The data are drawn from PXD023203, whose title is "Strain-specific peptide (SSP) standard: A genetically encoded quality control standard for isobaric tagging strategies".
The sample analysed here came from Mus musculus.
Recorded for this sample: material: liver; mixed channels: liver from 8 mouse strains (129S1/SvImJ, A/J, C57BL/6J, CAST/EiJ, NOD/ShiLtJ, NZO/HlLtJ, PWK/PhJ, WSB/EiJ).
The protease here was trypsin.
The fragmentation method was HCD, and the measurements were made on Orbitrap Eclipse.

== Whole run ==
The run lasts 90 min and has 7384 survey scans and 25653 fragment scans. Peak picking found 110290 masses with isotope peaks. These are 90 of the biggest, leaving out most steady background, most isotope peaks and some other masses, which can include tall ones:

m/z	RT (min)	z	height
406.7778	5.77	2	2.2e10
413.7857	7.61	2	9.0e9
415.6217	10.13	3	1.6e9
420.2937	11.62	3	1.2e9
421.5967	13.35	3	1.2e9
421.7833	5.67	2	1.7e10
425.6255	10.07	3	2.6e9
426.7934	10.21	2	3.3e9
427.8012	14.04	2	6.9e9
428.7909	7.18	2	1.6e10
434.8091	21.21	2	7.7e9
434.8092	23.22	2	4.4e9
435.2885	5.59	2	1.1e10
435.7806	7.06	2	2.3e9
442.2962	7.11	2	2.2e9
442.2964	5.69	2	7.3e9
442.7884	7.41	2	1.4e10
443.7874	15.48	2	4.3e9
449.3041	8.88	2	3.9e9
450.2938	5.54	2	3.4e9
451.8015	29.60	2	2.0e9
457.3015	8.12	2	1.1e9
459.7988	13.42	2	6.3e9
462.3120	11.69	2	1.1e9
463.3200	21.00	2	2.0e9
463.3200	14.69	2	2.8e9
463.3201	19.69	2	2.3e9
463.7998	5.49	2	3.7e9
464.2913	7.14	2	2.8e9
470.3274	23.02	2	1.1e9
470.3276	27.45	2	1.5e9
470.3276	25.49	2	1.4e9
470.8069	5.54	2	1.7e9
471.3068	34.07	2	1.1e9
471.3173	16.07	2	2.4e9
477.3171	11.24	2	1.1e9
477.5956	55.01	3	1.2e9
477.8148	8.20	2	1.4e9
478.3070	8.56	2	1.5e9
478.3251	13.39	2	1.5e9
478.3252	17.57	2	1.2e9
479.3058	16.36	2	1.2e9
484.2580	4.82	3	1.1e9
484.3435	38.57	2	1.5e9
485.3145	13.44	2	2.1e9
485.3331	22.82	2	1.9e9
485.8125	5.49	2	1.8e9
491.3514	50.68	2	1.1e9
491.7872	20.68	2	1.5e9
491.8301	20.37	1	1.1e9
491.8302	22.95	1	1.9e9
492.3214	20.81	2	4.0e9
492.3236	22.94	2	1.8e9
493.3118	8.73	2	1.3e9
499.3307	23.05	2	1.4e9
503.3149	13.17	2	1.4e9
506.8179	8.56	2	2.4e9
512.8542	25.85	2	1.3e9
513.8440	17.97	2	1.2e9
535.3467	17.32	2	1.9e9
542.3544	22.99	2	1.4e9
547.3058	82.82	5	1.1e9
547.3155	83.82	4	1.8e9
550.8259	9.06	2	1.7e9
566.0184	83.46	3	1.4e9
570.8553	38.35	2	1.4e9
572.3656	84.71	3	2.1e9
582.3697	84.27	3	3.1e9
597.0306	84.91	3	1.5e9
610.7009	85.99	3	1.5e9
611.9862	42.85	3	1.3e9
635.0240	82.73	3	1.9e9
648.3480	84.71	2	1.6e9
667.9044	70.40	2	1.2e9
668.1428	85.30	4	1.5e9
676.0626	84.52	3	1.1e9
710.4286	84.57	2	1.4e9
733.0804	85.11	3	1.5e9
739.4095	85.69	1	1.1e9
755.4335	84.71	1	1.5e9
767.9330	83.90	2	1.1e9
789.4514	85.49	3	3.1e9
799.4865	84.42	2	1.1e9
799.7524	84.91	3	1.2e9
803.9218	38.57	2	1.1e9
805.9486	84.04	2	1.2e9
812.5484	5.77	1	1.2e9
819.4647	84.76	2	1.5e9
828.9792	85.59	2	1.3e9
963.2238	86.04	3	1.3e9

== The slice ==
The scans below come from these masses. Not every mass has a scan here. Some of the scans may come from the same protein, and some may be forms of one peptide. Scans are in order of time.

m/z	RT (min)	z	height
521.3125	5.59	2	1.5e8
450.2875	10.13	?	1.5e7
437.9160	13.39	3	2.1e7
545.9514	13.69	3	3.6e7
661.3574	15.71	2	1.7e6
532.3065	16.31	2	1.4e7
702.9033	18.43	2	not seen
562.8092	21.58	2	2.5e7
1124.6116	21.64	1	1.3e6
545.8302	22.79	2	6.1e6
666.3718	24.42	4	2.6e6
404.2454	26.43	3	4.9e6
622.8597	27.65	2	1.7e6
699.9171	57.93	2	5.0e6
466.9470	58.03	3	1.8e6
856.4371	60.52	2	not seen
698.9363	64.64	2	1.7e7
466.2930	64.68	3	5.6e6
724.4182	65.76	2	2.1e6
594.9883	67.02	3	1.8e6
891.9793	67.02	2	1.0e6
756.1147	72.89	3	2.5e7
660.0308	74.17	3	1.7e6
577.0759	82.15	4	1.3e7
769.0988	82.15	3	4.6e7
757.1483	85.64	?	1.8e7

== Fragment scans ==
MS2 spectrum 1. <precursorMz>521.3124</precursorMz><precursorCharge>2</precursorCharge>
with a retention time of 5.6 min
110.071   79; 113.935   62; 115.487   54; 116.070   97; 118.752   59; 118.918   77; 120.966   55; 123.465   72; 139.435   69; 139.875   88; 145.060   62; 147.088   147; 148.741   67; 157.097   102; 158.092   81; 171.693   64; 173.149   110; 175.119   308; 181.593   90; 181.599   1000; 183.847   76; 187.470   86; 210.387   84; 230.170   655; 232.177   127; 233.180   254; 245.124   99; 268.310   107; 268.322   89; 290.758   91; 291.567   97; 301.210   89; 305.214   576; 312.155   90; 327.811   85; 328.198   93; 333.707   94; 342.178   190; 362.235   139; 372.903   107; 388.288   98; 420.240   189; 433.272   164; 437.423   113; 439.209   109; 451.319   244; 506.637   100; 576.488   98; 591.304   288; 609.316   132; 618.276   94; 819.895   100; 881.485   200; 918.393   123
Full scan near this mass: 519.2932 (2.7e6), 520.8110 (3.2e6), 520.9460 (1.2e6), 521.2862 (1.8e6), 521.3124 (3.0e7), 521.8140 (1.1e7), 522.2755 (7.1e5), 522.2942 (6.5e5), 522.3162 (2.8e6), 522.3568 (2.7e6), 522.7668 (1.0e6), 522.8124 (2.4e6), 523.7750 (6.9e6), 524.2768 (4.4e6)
Peptide: not identified

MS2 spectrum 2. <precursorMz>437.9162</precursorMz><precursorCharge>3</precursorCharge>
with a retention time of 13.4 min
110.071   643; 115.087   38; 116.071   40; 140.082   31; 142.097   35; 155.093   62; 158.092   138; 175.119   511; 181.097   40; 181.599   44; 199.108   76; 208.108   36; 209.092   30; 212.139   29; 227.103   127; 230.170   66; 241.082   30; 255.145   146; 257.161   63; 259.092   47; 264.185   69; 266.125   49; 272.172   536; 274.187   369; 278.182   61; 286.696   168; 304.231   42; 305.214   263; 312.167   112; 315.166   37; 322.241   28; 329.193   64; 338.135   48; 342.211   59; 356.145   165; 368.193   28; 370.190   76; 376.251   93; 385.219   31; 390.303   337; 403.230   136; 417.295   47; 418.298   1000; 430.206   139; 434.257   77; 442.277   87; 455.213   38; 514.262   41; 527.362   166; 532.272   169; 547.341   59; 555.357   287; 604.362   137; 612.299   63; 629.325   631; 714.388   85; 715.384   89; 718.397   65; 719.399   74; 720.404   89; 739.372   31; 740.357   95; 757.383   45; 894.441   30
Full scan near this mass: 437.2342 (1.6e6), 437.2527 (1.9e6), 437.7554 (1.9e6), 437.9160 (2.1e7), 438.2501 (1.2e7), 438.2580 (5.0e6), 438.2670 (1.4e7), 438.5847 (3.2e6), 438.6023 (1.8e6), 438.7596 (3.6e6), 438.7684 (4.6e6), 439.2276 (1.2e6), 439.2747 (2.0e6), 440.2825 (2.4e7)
Peptide: (tmtpro)-LHQPEEVR
Confidence in the match: 0.99
Peak labels: 418.298 (b1+) | 110.071 (H immonium) | 629.325 (y5+) | 175.119 (y1+) | 274.187 (y2+) | 390.303 (a1+) | 555.357 (b2+) | 305.214 (cleaved tag) | 532.272 (y4+) | 527.362 (a2+) | 356.145 (internal PEE) | 158.092 (y1-NH3+) | 403.230 (y3+) | 227.103 (internal PE) | 740.357 (y6-NH3+) | 370.190 (y6-H2O++) | 199.108 (internal PE-CO) | 612.299 (y5-NH3+) | 257.161 (y2-NH3+) | 278.182 (b2++) | 342.211 (b3++) | 266.125 (internal HQ) | 338.135 (internal PEE-H2O) | 259.092 (internal EE) | 757.383 (y6+) | 514.262 (y4-H2O+) | 455.213 (internal PEEV) | 315.166 (y5++) | 385.219 (y3-H2O+) | 739.372 (y6-H2O+) | 241.082 (internal EE-H2O) | 209.092 (internal PE-H2O) | 894.441 (y7+)

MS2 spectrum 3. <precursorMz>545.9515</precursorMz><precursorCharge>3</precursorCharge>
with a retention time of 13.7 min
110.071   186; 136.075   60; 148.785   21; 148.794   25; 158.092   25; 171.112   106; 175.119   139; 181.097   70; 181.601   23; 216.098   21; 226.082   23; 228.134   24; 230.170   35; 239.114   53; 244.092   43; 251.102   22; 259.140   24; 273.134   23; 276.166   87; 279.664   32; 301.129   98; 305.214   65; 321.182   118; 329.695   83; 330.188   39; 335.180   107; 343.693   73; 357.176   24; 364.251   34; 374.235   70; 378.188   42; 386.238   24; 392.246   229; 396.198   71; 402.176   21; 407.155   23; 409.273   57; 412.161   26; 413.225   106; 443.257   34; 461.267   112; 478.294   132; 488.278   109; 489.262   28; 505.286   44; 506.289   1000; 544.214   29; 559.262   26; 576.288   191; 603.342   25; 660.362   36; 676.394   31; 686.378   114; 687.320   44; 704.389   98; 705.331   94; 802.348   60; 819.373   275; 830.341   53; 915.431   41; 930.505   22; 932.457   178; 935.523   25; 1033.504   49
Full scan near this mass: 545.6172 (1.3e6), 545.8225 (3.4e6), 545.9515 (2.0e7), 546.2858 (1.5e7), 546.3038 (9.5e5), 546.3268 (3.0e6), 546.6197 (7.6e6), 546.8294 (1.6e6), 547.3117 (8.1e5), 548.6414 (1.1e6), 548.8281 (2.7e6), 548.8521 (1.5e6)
Peptide: (tmtpro)-SNPTLNEYHTR
Confidence in the match: 0.99
Peak labels: 506.289 (b2+) | 819.373 (y6+) | 392.246 (b1+) | 576.288 (y4+) | 110.071 (H immonium) | 932.457 (y7+) | 175.119 (y1+) | 478.294 (a2+) | 686.378 (b4-H2O+) | 488.278 (b2-H2O+) | 413.225 (y3+) | 301.129 (internal YH) | 704.389 (b4+) | 705.331 (y5+) | 276.166 (y2+) | 396.198 (y3-NH3+) | 305.214 (cleaved tag) | 802.348 (y6-NH3+) | 136.075 (Y immonium) | 239.114 (internal HT) | 1033.504 (y8+) | 687.320 (y5-H2O+) | 244.092 (internal NE) | 915.431 (y7-NH3+) | 364.251 (a1+) | 676.394 (a4+) | 544.214 (internal NEYH) | 489.262 (b2-NH3+) | 559.262 (y4-NH3+) | 158.092 (y1-NH3+) | 603.342 (b3+) | 259.140 (y2-NH3+) | 228.134 (internal LN) | 357.176 (internal LNE) | 273.134 (internal YH-CO) | 226.082 (internal NE-H2O) | 407.155 (internal NEY) | 402.176 (internal YHT) | 216.098 (internal NE-CO)

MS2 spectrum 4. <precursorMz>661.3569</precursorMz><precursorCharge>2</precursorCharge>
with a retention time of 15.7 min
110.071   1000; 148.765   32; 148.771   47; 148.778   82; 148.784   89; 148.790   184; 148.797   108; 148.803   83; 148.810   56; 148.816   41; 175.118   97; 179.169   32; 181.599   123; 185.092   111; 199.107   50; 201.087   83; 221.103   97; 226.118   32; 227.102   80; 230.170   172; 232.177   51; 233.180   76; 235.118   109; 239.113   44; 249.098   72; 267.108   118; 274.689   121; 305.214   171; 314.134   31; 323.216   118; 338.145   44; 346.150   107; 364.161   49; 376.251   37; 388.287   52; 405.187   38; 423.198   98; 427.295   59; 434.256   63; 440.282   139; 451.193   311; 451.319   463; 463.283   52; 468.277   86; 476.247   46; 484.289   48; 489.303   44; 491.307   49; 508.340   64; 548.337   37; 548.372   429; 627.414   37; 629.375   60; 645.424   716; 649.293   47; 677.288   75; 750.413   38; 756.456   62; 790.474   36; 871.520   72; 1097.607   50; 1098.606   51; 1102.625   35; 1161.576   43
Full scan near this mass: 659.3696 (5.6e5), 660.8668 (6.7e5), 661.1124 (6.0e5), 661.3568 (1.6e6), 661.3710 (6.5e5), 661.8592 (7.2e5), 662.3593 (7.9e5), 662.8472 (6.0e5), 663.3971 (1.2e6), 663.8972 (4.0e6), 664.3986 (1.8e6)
Peptide: (ac)-AAEHPEPPK(tmtpro)
Confidence in the match: 0.99
Peak labels: 110.071 (H immonium) | 645.424 (y3+) | 451.319 (y1+) | 548.372 (y2+) | 451.193 (b4+) | 305.214 (cleaved tag) | 267.108 (internal EH) | 185.092 (b2+) | 235.118 (internal HP) | 346.150 (internal EHP-H2O) | 423.198 (a4+) | 201.087 (internal AE) | 227.102 (internal PE) | 677.288 (b6+) | 871.520 (y5+) | 249.098 (internal EH-H2O) | 756.456 (y4-H2O+) | 199.107 (internal PE-CO) | 364.161 (internal EHP) | 649.293 (a6+) | 338.145 (internal AEH) | 239.113 (internal EH-CO) | 627.414 (y3-H2O+) | 314.134 (b3+)

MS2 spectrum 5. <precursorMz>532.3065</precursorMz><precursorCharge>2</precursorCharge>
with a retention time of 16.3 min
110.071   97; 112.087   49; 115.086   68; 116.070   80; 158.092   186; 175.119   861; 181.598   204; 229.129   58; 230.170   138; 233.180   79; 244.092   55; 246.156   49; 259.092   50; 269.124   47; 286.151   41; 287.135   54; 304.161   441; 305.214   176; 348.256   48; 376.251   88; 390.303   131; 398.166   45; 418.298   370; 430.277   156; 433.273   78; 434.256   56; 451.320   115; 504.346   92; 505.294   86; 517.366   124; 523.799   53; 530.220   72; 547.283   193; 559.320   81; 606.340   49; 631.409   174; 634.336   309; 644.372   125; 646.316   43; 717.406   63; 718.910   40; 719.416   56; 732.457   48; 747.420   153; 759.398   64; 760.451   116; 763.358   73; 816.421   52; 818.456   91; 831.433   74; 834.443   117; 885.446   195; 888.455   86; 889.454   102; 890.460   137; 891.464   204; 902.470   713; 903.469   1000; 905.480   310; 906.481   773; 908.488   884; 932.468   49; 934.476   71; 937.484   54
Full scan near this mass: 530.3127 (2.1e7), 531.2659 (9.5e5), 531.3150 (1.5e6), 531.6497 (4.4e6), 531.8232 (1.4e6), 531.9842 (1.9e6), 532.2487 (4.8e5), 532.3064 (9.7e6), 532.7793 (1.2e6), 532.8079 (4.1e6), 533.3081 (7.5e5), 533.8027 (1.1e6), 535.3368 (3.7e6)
Peptide: (tmtpro)-AEELAAR
Confidence in the match: 0.60
Competing matches: (tmtpro)-EAELAAR (0.15)
Peak labels (top candidate): 175.119 (y1+) | 634.336 (b3+) | 158.092 (y1-NH3+) | 305.214 (cleaved tag) | 430.277 (y4+) | 747.420 (b4+) | 818.456 (b5+) | 376.251 (b1+) | 505.294 (b2+) | 559.320 (y5+) | 229.129 (y2-NH3+) | 523.799 (prec-NH3++) | 112.087 (R-NH3 immonium) | 606.340 (a3+) | 246.156 (y2+) | 348.256 (a1+)

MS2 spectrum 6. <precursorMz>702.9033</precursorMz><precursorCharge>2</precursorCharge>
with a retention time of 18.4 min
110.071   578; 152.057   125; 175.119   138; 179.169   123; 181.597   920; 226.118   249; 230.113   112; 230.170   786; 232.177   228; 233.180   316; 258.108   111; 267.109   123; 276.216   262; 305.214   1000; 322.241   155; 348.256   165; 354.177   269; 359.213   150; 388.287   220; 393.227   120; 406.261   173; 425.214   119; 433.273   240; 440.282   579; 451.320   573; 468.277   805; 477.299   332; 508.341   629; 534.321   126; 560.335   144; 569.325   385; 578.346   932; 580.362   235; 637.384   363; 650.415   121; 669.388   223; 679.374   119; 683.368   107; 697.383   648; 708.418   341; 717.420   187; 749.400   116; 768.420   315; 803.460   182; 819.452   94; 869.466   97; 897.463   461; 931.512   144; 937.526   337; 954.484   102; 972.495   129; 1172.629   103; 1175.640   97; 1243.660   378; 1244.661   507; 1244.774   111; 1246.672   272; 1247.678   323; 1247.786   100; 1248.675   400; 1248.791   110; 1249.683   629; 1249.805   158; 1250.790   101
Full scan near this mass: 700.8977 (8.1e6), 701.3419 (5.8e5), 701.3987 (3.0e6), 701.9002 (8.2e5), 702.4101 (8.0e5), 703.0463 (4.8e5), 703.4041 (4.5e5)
Peptide: (tmtpro)-YTQAEGK(tmtpro)
Confidence in the match: 0.99
Peak labels: 305.214 (cleaved tag) | 468.277 (b1+) | 697.383 (b3+) | 508.341 (y2+) | 440.282 (a1+) | 451.320 (y1+) | 897.463 (b5+) | 569.325 (b2+) | 637.384 (y3+) | 708.418 (y4+) | 937.526 (y6+) | 768.420 (b4+) | 669.388 (a3+) | 679.374 (b3-H2O+) | 258.108 (internal AEG) | 954.484 (b6+) | 869.466 (a5+) | 819.452 (y5-NH3+)

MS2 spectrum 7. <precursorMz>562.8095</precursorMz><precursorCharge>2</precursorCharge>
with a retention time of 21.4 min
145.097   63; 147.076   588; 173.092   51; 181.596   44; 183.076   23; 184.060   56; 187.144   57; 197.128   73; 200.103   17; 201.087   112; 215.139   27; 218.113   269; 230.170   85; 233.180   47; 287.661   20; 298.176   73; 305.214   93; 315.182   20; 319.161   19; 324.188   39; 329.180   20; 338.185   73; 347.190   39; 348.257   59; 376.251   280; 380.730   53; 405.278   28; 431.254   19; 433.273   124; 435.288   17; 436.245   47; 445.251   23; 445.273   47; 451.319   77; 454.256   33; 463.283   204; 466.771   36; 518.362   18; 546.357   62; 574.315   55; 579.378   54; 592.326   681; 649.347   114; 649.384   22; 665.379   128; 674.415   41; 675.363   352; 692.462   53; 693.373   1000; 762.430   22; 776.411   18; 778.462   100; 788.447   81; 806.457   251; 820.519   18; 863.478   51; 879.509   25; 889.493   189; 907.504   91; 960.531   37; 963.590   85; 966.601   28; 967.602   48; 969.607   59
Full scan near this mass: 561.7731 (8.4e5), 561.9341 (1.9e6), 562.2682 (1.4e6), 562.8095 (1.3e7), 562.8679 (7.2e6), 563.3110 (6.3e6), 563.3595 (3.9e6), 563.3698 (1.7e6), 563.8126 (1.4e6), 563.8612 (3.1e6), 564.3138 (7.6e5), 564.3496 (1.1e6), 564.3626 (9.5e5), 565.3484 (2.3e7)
Peptide: (tmtpro)-ASETLTAQ
Confidence in the match: 0.99
Peak labels: 693.373 (b4+) | 592.326 (b3+) | 147.076 (y1+) | 675.363 (b4-H2O+) | 376.251 (b1+) | 218.113 (y2+) | 806.457 (b5+) | 463.283 (b2+) | 889.493 (b6-H2O+) | 665.379 (a4+) | 201.087 (y2-NH3+) | 778.462 (a5+) | 305.214 (cleaved tag) | 907.504 (b6+) | 788.447 (b5-H2O+) | 197.128 (internal TL-H2O) | 145.097 (internal TA-CO) | 348.257 (a1+) | 187.144 (internal TL-CO) | 574.315 (b3-H2O+) | 173.092 (internal TA) | 445.273 (b2-H2O+) | 960.531 (b7-H2O+) | 215.139 (internal TL) | 879.509 (a6+) | 319.161 (y3+) | 200.103 (y2-H2O+) | 435.288 (a2+)

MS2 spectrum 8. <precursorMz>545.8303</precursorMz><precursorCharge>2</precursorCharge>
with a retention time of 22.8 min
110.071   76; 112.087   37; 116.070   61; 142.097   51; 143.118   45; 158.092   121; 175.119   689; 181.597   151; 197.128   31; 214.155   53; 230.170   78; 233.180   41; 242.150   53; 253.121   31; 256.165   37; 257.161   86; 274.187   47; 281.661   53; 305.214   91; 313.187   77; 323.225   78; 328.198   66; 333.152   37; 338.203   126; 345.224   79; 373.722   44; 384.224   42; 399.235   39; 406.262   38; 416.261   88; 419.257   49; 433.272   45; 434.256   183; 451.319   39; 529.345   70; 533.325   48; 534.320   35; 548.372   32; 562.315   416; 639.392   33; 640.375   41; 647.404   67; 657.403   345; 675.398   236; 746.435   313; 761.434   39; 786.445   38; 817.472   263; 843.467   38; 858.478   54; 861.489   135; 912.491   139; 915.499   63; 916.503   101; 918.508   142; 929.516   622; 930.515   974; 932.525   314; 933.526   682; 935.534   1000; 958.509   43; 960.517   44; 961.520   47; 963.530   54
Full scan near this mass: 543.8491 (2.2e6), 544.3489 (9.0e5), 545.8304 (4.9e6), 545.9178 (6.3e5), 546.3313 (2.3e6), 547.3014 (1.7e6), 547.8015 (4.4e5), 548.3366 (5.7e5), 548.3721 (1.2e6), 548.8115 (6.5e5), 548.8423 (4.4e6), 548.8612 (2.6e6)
Peptide: (tmtpro)-EQLAAVR
Confidence in the match: 0.99
Peak labels: 175.119 (y1+) | 562.315 (b2+) | 657.403 (y6+) | 746.435 (b4+) | 817.472 (b5+) | 675.398 (b3+) | 434.256 (b1+) | 158.092 (y1-NH3+) | 305.214 (cleaved tag) | 416.261 (y4+) | 257.161 (y2-NH3+) | 345.224 (y3+) | 313.187 (internal QLA) | 529.345 (y5+) | 647.404 (a3+) | 328.198 (y3-NH3+) | 242.150 (internal AAV) | 274.187 (y2+) | 384.224 (internal QLAA) | 640.375 (y6-NH3+) | 399.235 (y4-NH3+) | 406.262 (a1+) | 256.165 (internal LAA) | 112.087 (R-NH3 immonium) | 534.320 (a2+)

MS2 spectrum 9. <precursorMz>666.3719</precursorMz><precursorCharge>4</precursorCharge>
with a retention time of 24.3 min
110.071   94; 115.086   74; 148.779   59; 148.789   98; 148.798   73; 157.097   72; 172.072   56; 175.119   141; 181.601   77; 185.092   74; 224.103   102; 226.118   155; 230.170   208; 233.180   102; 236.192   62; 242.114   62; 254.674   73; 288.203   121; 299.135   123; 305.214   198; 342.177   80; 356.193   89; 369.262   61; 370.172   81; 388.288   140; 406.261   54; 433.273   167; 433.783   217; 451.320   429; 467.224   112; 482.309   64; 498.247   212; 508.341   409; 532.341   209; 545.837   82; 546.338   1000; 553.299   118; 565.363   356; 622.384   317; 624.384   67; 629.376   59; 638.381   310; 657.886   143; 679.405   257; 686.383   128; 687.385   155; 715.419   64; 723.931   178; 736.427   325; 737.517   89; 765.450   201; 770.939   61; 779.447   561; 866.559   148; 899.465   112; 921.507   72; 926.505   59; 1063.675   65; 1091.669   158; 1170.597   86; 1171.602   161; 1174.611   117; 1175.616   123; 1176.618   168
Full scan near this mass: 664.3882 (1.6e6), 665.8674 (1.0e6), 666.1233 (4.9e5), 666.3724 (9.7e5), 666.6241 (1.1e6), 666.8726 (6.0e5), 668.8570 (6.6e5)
Peptide: (tmtpro)-K(tmtpro)EPQPSGPQPSGGAGGGGGK(tmtpro)
Confidence in the match: 0.99
Peak labels: 546.338 (b4++) | 779.447 (b9++) | 451.320 (y1+) | 508.341 (y2+) | 565.363 (y3+) | 736.427 (y6+) | 622.384 (y4+) | 638.381 (b6++) | 679.405 (y5+) | 433.783 (b2++) | 305.214 (cleaved tag) | 1091.669 (b4+) | 226.118 (internal PQ) | 866.559 (b2+) | 657.886 (b7-H2O++) | 299.135 (internal PSGG) | 553.299 (y11++) | 467.224 (internal PQPSG) | 224.103 (internal PSG-H2O) | 737.517 (b1+) | 370.172 (internal QPSG) | 185.092 (internal PS) | 254.674 (y2++) | 157.097 (internal PS-CO) | 921.507 (y9+) | 1063.675 (a4+) | 715.419 (b8++) | 482.309 (b3++) | 242.114 (internal PSG) | 770.939 (b9-NH3++) | 369.262 (b1++) | 629.376 (b6-H2O++) | 172.072 (internal GGG)

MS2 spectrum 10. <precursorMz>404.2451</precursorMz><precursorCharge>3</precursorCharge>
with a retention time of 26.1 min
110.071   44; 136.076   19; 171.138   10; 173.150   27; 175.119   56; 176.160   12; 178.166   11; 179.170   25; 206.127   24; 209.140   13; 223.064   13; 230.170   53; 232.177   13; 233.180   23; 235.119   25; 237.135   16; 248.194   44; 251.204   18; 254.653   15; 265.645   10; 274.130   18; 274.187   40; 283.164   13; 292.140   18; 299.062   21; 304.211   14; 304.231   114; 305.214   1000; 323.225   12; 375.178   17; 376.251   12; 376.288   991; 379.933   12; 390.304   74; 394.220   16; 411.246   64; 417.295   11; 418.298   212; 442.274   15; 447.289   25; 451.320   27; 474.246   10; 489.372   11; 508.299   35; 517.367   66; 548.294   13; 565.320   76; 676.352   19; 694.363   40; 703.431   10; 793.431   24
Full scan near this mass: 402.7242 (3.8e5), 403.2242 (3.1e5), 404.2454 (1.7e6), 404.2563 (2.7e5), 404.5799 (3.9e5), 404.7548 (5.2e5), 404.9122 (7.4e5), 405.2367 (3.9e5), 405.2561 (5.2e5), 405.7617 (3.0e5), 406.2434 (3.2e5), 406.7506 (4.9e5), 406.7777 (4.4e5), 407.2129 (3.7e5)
Peptide: (tmtpro)-LVEGPHVR
Confidence in the match: 0.99
Peak labels: 305.214 (cleaved tag) | 418.298 (b1+) | 565.320 (y5+) | 390.304 (a1+) | 517.367 (b2+) | 411.246 (y3+) | 175.119 (y1+) | 110.071 (H immonium) | 694.363 (y6+) | 274.187 (y2+) | 508.299 (y4+) | 206.127 (y3++) | 793.431 (y7+) | 676.352 (y6-H2O+) | 292.140 (internal GPH) | 394.220 (y3-NH3+) | 254.653 (y4++) | 283.164 (y5++) | 548.294 (y5-NH3+) | 489.372 (a2+) | 703.431 (b4+)

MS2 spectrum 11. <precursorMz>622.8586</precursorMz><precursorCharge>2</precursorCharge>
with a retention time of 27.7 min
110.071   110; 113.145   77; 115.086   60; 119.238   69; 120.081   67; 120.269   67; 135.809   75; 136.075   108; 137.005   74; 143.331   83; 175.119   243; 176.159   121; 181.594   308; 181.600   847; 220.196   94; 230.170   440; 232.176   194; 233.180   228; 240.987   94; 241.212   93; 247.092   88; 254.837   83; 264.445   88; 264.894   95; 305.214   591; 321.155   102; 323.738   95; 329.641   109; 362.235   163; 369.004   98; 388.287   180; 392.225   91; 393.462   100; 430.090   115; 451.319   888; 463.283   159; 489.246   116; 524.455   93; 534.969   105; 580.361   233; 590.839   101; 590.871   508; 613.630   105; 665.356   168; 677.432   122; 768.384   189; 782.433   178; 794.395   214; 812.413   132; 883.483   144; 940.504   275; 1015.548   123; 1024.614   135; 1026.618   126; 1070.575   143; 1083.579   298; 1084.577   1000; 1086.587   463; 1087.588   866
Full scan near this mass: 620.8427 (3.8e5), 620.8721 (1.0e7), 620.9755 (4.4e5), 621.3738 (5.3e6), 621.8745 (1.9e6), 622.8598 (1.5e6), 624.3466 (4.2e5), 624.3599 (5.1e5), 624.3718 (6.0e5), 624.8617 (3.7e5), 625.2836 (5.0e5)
Peptide: unassigned

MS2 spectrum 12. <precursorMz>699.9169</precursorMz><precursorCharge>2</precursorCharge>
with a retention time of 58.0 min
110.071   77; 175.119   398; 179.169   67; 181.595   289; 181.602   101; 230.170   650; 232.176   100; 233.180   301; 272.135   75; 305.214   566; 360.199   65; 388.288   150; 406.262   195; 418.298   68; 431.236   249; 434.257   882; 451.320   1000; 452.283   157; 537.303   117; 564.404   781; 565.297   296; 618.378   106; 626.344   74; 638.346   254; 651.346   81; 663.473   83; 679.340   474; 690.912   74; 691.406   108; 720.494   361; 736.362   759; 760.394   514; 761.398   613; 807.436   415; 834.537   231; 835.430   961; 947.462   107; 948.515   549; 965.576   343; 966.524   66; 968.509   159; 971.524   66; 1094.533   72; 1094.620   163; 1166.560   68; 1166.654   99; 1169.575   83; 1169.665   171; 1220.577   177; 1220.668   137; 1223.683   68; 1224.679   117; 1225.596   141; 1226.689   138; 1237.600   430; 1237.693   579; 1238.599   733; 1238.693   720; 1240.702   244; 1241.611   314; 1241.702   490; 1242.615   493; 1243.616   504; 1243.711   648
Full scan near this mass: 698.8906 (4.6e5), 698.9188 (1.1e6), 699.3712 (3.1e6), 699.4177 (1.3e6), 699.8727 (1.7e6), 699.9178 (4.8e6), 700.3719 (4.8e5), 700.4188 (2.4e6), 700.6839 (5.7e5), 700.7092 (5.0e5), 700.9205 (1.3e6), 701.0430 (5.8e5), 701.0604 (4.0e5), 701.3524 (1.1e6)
Peptide: (tmtpro)-EMNGVLK(tmtpro)
Confidence in the match: 0.99
Peak labels: 451.320 (y1+) | 835.430 (b5+) | 434.257 (b1+) | 564.404 (y2+) | 736.362 (b4+) | 305.214 (cleaved tag) | 948.515 (b6+) | 679.340 (b3+) | 807.436 (a5+) | 720.494 (y4+) | 965.576 (y6+) | 565.297 (b2+) | 834.537 (y5+) | 406.262 (a1+) | 537.303 (a2+) | 691.406 (prec-NH3++) | 663.473 (y3+) | 651.346 (a3+) | 690.912 (prec-H2O++)
Probably co-isolated: (tmtpro)-FADLSEAANR [z=2] - 175.119 (y1+) | 360.199 (y3+) | 431.236 (y4+) | 638.346 (b3+) | 760.394 (y7+)

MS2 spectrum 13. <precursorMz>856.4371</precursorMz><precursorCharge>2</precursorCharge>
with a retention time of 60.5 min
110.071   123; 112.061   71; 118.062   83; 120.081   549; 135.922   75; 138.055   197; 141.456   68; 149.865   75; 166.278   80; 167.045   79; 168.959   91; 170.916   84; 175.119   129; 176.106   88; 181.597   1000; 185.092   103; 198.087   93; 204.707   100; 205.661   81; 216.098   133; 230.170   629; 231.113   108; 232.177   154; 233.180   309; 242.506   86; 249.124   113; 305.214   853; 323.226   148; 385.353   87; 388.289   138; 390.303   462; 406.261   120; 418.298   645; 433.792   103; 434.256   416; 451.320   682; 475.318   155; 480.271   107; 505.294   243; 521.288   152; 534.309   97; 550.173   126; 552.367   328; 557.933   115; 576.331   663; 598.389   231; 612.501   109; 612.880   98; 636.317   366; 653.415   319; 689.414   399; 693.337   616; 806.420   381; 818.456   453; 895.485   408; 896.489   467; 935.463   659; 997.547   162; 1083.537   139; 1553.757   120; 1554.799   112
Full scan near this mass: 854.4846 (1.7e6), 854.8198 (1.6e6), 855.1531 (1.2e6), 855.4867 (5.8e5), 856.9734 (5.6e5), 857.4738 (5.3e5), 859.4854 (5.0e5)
Peptide: none found

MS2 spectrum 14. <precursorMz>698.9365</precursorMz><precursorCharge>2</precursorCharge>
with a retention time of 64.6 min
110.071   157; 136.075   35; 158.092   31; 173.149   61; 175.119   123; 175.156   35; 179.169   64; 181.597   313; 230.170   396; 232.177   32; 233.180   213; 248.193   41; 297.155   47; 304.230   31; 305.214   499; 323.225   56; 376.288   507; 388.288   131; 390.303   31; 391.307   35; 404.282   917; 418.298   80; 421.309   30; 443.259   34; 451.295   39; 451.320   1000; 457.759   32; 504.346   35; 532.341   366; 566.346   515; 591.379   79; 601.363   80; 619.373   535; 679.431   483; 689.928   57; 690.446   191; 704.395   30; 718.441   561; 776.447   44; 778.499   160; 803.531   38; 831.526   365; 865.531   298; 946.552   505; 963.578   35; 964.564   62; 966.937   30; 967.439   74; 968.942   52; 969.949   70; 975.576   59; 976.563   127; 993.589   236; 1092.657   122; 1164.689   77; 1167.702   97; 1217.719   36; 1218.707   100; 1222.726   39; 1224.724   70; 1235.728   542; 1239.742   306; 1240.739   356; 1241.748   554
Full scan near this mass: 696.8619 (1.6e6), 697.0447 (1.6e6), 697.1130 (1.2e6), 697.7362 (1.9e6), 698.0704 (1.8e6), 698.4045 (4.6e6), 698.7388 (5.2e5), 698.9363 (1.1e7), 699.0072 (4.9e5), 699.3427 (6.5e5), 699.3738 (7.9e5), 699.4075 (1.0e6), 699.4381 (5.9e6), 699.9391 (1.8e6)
Peptide: (tmtpro)-VQSVIDK(tmtpro)
Confidence in the match: 0.99
Peak labels: 451.320 (y1+) | 404.282 (b1+) | 718.441 (b4+) | 619.373 (b3+) | 566.346 (y2+) | 376.288 (a1+) | 946.552 (b6+) | 305.214 (cleaved tag) | 679.431 (y3+) | 532.341 (b2+) | 831.526 (b5+) | 865.531 (y5+) | 993.589 (y6+) | 690.446 (a4+) | 778.499 (y4+) | 976.563 (y6-NH3+) | 601.363 (b3-H2O+) | 591.379 (a3+) | 975.576 (y6-H2O+) | 689.928 (prec-H2O++) | 803.531 (a5+) | 504.346 (a2+)

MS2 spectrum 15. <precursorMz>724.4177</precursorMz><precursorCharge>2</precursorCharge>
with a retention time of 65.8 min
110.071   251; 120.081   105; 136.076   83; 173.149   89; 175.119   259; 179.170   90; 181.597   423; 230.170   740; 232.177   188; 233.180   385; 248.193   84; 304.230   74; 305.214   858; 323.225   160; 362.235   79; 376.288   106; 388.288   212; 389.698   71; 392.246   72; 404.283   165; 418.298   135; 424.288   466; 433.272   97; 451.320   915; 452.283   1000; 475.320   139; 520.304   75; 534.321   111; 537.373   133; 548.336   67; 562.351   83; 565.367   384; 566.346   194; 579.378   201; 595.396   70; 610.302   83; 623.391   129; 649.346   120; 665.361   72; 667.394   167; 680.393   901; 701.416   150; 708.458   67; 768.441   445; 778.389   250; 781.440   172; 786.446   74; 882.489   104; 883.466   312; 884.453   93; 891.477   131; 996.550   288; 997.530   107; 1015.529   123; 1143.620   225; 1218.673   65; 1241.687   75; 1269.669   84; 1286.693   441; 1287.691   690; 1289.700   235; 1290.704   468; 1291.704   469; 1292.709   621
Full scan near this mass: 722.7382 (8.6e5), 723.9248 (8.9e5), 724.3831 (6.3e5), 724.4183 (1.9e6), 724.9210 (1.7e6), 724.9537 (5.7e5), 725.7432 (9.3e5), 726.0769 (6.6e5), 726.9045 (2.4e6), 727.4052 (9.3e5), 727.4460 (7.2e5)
Peptide: (tmtpro)-FIDTTS(fo)K(tmtpro)
Confidence in the match: 0.90
Peak labels: 452.283 (b1+) | 451.320 (y1+) | 680.393 (b3+) | 305.214 (cleaved tag) | 424.288 (a1+) | 768.441 (y4+) | 565.367 (b2+) | 883.466 (y5+) | 996.550 (y6+) | 566.346 (y2+) | 781.440 (b4+) | 667.394 (y3+) | 537.373 (a2+) | 120.081 (F immonium) | 882.489 (b5+) | 548.336 (y2-H2O+)

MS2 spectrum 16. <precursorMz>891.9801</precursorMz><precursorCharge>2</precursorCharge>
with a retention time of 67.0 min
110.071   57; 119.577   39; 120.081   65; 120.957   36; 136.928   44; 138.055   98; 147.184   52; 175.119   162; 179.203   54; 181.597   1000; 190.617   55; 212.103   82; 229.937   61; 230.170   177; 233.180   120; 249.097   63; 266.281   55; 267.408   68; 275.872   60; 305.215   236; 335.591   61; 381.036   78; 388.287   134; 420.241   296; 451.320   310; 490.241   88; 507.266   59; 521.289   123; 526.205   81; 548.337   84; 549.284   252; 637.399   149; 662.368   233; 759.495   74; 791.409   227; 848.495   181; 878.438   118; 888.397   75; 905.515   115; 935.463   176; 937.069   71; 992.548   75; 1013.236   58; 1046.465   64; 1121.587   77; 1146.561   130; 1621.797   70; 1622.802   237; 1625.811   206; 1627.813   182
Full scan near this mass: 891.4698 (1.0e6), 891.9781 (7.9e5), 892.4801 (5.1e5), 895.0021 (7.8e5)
Peptide: (tmtpro)-DELESGPNWK(tmtpro)
Confidence in the match: 0.99
Peak labels: 451.320 (y1+) | 420.241 (b1+) | 549.284 (b2+) | 305.215 (cleaved tag) | 662.368 (b3+) | 791.409 (b4+) | 848.495 (y4+) | 935.463 (b6+) | 637.399 (y2+) | 1146.561 (b8+) | 521.289 (a2+) | 878.438 (b5+) | 905.515 (y5+) | 1121.587 (y7+) | 992.548 (y6+)

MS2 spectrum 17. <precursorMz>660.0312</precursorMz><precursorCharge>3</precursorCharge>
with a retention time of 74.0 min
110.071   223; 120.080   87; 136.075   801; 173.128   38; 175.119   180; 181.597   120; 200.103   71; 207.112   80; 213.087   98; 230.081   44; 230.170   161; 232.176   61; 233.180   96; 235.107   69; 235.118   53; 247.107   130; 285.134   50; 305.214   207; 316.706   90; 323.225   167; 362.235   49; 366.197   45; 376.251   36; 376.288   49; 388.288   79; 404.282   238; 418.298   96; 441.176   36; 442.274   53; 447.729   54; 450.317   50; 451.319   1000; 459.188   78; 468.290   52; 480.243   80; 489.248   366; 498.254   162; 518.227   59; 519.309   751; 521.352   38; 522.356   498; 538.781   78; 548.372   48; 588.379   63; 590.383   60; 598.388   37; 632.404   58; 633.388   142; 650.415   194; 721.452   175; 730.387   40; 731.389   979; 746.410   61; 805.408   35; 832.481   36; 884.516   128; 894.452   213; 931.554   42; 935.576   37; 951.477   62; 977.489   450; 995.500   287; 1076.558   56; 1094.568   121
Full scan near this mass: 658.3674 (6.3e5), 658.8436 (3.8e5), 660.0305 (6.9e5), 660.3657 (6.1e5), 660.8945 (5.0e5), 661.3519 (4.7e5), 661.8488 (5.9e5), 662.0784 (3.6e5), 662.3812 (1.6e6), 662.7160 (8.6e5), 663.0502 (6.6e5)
Peptide: (tmtpro)-VDPDYTVYAQAK(tmtpro)
Confidence in the match: 0.99
Peak labels: 451.319 (y1+) | 731.389 (b4+) | 136.075 (Y immonium) | 519.309 (b2+) | 522.356 (y2+) | 977.489 (b6-H2O+) | 995.500 (b6+) | 404.282 (b1+) | 894.452 (b5+) | 305.214 (cleaved tag) | 650.415 (y3+) | 721.452 (y4+) | 633.388 (y3-NH3+) | 884.516 (y5+) | 1094.568 (b7+) | 213.087 (internal DP) | 207.112 (internal YA-CO) | 200.103 (internal AQ) | 235.107 (internal YA) | 632.404 (y3-H2O+) | 1076.558 (b7-H2O+) | 376.288 (a1+) | 730.387 (y10++)

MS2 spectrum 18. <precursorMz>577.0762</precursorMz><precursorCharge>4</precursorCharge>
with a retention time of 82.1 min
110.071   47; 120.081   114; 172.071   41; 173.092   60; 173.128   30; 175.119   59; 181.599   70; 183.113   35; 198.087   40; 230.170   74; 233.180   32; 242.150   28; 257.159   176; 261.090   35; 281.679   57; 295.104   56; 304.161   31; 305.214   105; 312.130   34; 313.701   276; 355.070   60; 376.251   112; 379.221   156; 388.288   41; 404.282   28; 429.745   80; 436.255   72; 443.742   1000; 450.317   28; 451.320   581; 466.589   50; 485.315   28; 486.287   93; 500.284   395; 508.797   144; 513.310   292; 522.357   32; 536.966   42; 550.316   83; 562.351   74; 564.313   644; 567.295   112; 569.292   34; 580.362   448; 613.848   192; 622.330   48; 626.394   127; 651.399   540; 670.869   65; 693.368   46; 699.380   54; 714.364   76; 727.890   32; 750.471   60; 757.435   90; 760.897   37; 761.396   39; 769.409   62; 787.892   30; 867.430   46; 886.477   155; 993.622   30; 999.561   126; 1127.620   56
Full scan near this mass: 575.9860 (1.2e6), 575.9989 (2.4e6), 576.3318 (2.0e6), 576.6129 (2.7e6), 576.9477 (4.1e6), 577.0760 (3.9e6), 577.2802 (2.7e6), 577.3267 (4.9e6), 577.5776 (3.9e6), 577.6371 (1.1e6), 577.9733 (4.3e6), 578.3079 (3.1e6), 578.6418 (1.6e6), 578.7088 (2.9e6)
Peptide: (tmtpro)-AHLMEIQVNGGTVAEK(tmtpro)
Confidence in the match: 0.99
Peak labels: 443.742 (b5++) | 564.313 (b7++) | 451.320 (y1+) | 651.399 (y3+) | 580.362 (y2+) | 500.284 (b6++) | 513.310 (b2+) | 313.701 (b3++) | 613.848 (b8++) | 257.159 (b2++) | 379.221 (b4++) | 886.477 (b5+) | 626.394 (b3+) | 999.561 (b6+) | 376.251 (b1+) | 305.214 (cleaved tag) | 757.435 (b4+) | 562.351 (y2-H2O+) | 670.869 (b9++) | 769.409 (b12-H2O++) | 750.471 (y4+) | 281.679 (y2-H2O++) | 1127.620 (b7+) | 699.380 (b10++) | 110.071 (H immonium) | 172.071 (internal NG) | 261.090 (internal ME) | 727.890 (b11++) | 242.150 (internal IQ) | 485.315 (a2+)

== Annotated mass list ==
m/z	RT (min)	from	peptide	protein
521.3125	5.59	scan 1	not assigned	-
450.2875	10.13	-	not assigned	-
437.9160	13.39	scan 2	(tmtpro)-LHQPEEVR	Entpd5
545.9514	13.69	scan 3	(tmtpro)-SNPTLNEYHTR	Apoa1
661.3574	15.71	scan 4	(ac)-AAEHPEPPK(tmtpro)	Sf3b2
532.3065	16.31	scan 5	(tmtpro)-AEELAAR (uncertain)	Ubxn1, if the peptide is right
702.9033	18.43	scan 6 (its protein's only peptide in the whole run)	(tmtpro)-YTQAEGK(tmtpro)	Acyp1 (rests on one peptide)
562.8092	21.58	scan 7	(tmtpro)-ASETLTAQ	Apoa1
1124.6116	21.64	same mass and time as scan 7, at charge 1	(tmtpro)-ASETLTAQ	Apoa1
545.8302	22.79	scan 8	(tmtpro)-EQLAAVR	Ubxn1
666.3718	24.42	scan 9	(tmtpro)-K(tmtpro)EPQPSGPQPSGGAGGGGGK(tmtpro)	Afg3l2
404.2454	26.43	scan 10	(tmtpro)-LVEGPHVR	Mlycd
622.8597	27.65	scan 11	not assigned	-
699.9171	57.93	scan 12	(tmtpro)-EMNGVLK(tmtpro)	Mlycd
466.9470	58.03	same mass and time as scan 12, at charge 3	(tmtpro)-EMNGVLK(tmtpro)	Mlycd
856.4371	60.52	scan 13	not assigned	-
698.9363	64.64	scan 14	(tmtpro)-VQSVIDK(tmtpro)	Apoa1
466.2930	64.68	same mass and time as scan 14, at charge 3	(tmtpro)-VQSVIDK(tmtpro)	Apoa1
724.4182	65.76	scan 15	(tmtpro)-FIDTTS(fo)K(tmtpro)	Rpl3 (or a close relative)
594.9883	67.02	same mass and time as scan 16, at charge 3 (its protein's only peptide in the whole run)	(tmtpro)-DELESGPNWK(tmtpro)	Icam1 (rests on one peptide)
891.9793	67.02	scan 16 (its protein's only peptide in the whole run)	(tmtpro)-DELESGPNWK(tmtpro)	Icam1 (rests on one peptide)
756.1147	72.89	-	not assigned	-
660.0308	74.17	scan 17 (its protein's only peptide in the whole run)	(tmtpro)-VDPDYTVYAQAK(tmtpro)	Ganc (rests on one peptide)
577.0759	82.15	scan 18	(tmtpro)-AHLMEIQVNGGTVAEK(tmtpro)	Rpl3
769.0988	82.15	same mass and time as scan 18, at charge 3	(tmtpro)-AHLMEIQVNGGTVAEK(tmtpro)	Rpl3
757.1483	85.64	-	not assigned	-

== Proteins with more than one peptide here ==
- Scans 3, 7 and 14: 3 peptides of Apolipoprotein A-I (Apoa1, Q00623). These scans cover residues 206-216 and 250-264 of its 264 residues.
- Scans 10 and 12: 2 peptides of Malonyl-CoA decarboxylase, mitochondrial (Mlycd, Q99J39). These scans cover residues 168-182 of its 492 residues.
- Scans 15 and 18: 2 peptides of Large ribosomal subunit protein uL3 (Rpl3, P27659). These scans cover residues 178-193 and 367-373 of its 403 residues. 1 of the peptides could also come from a close relative.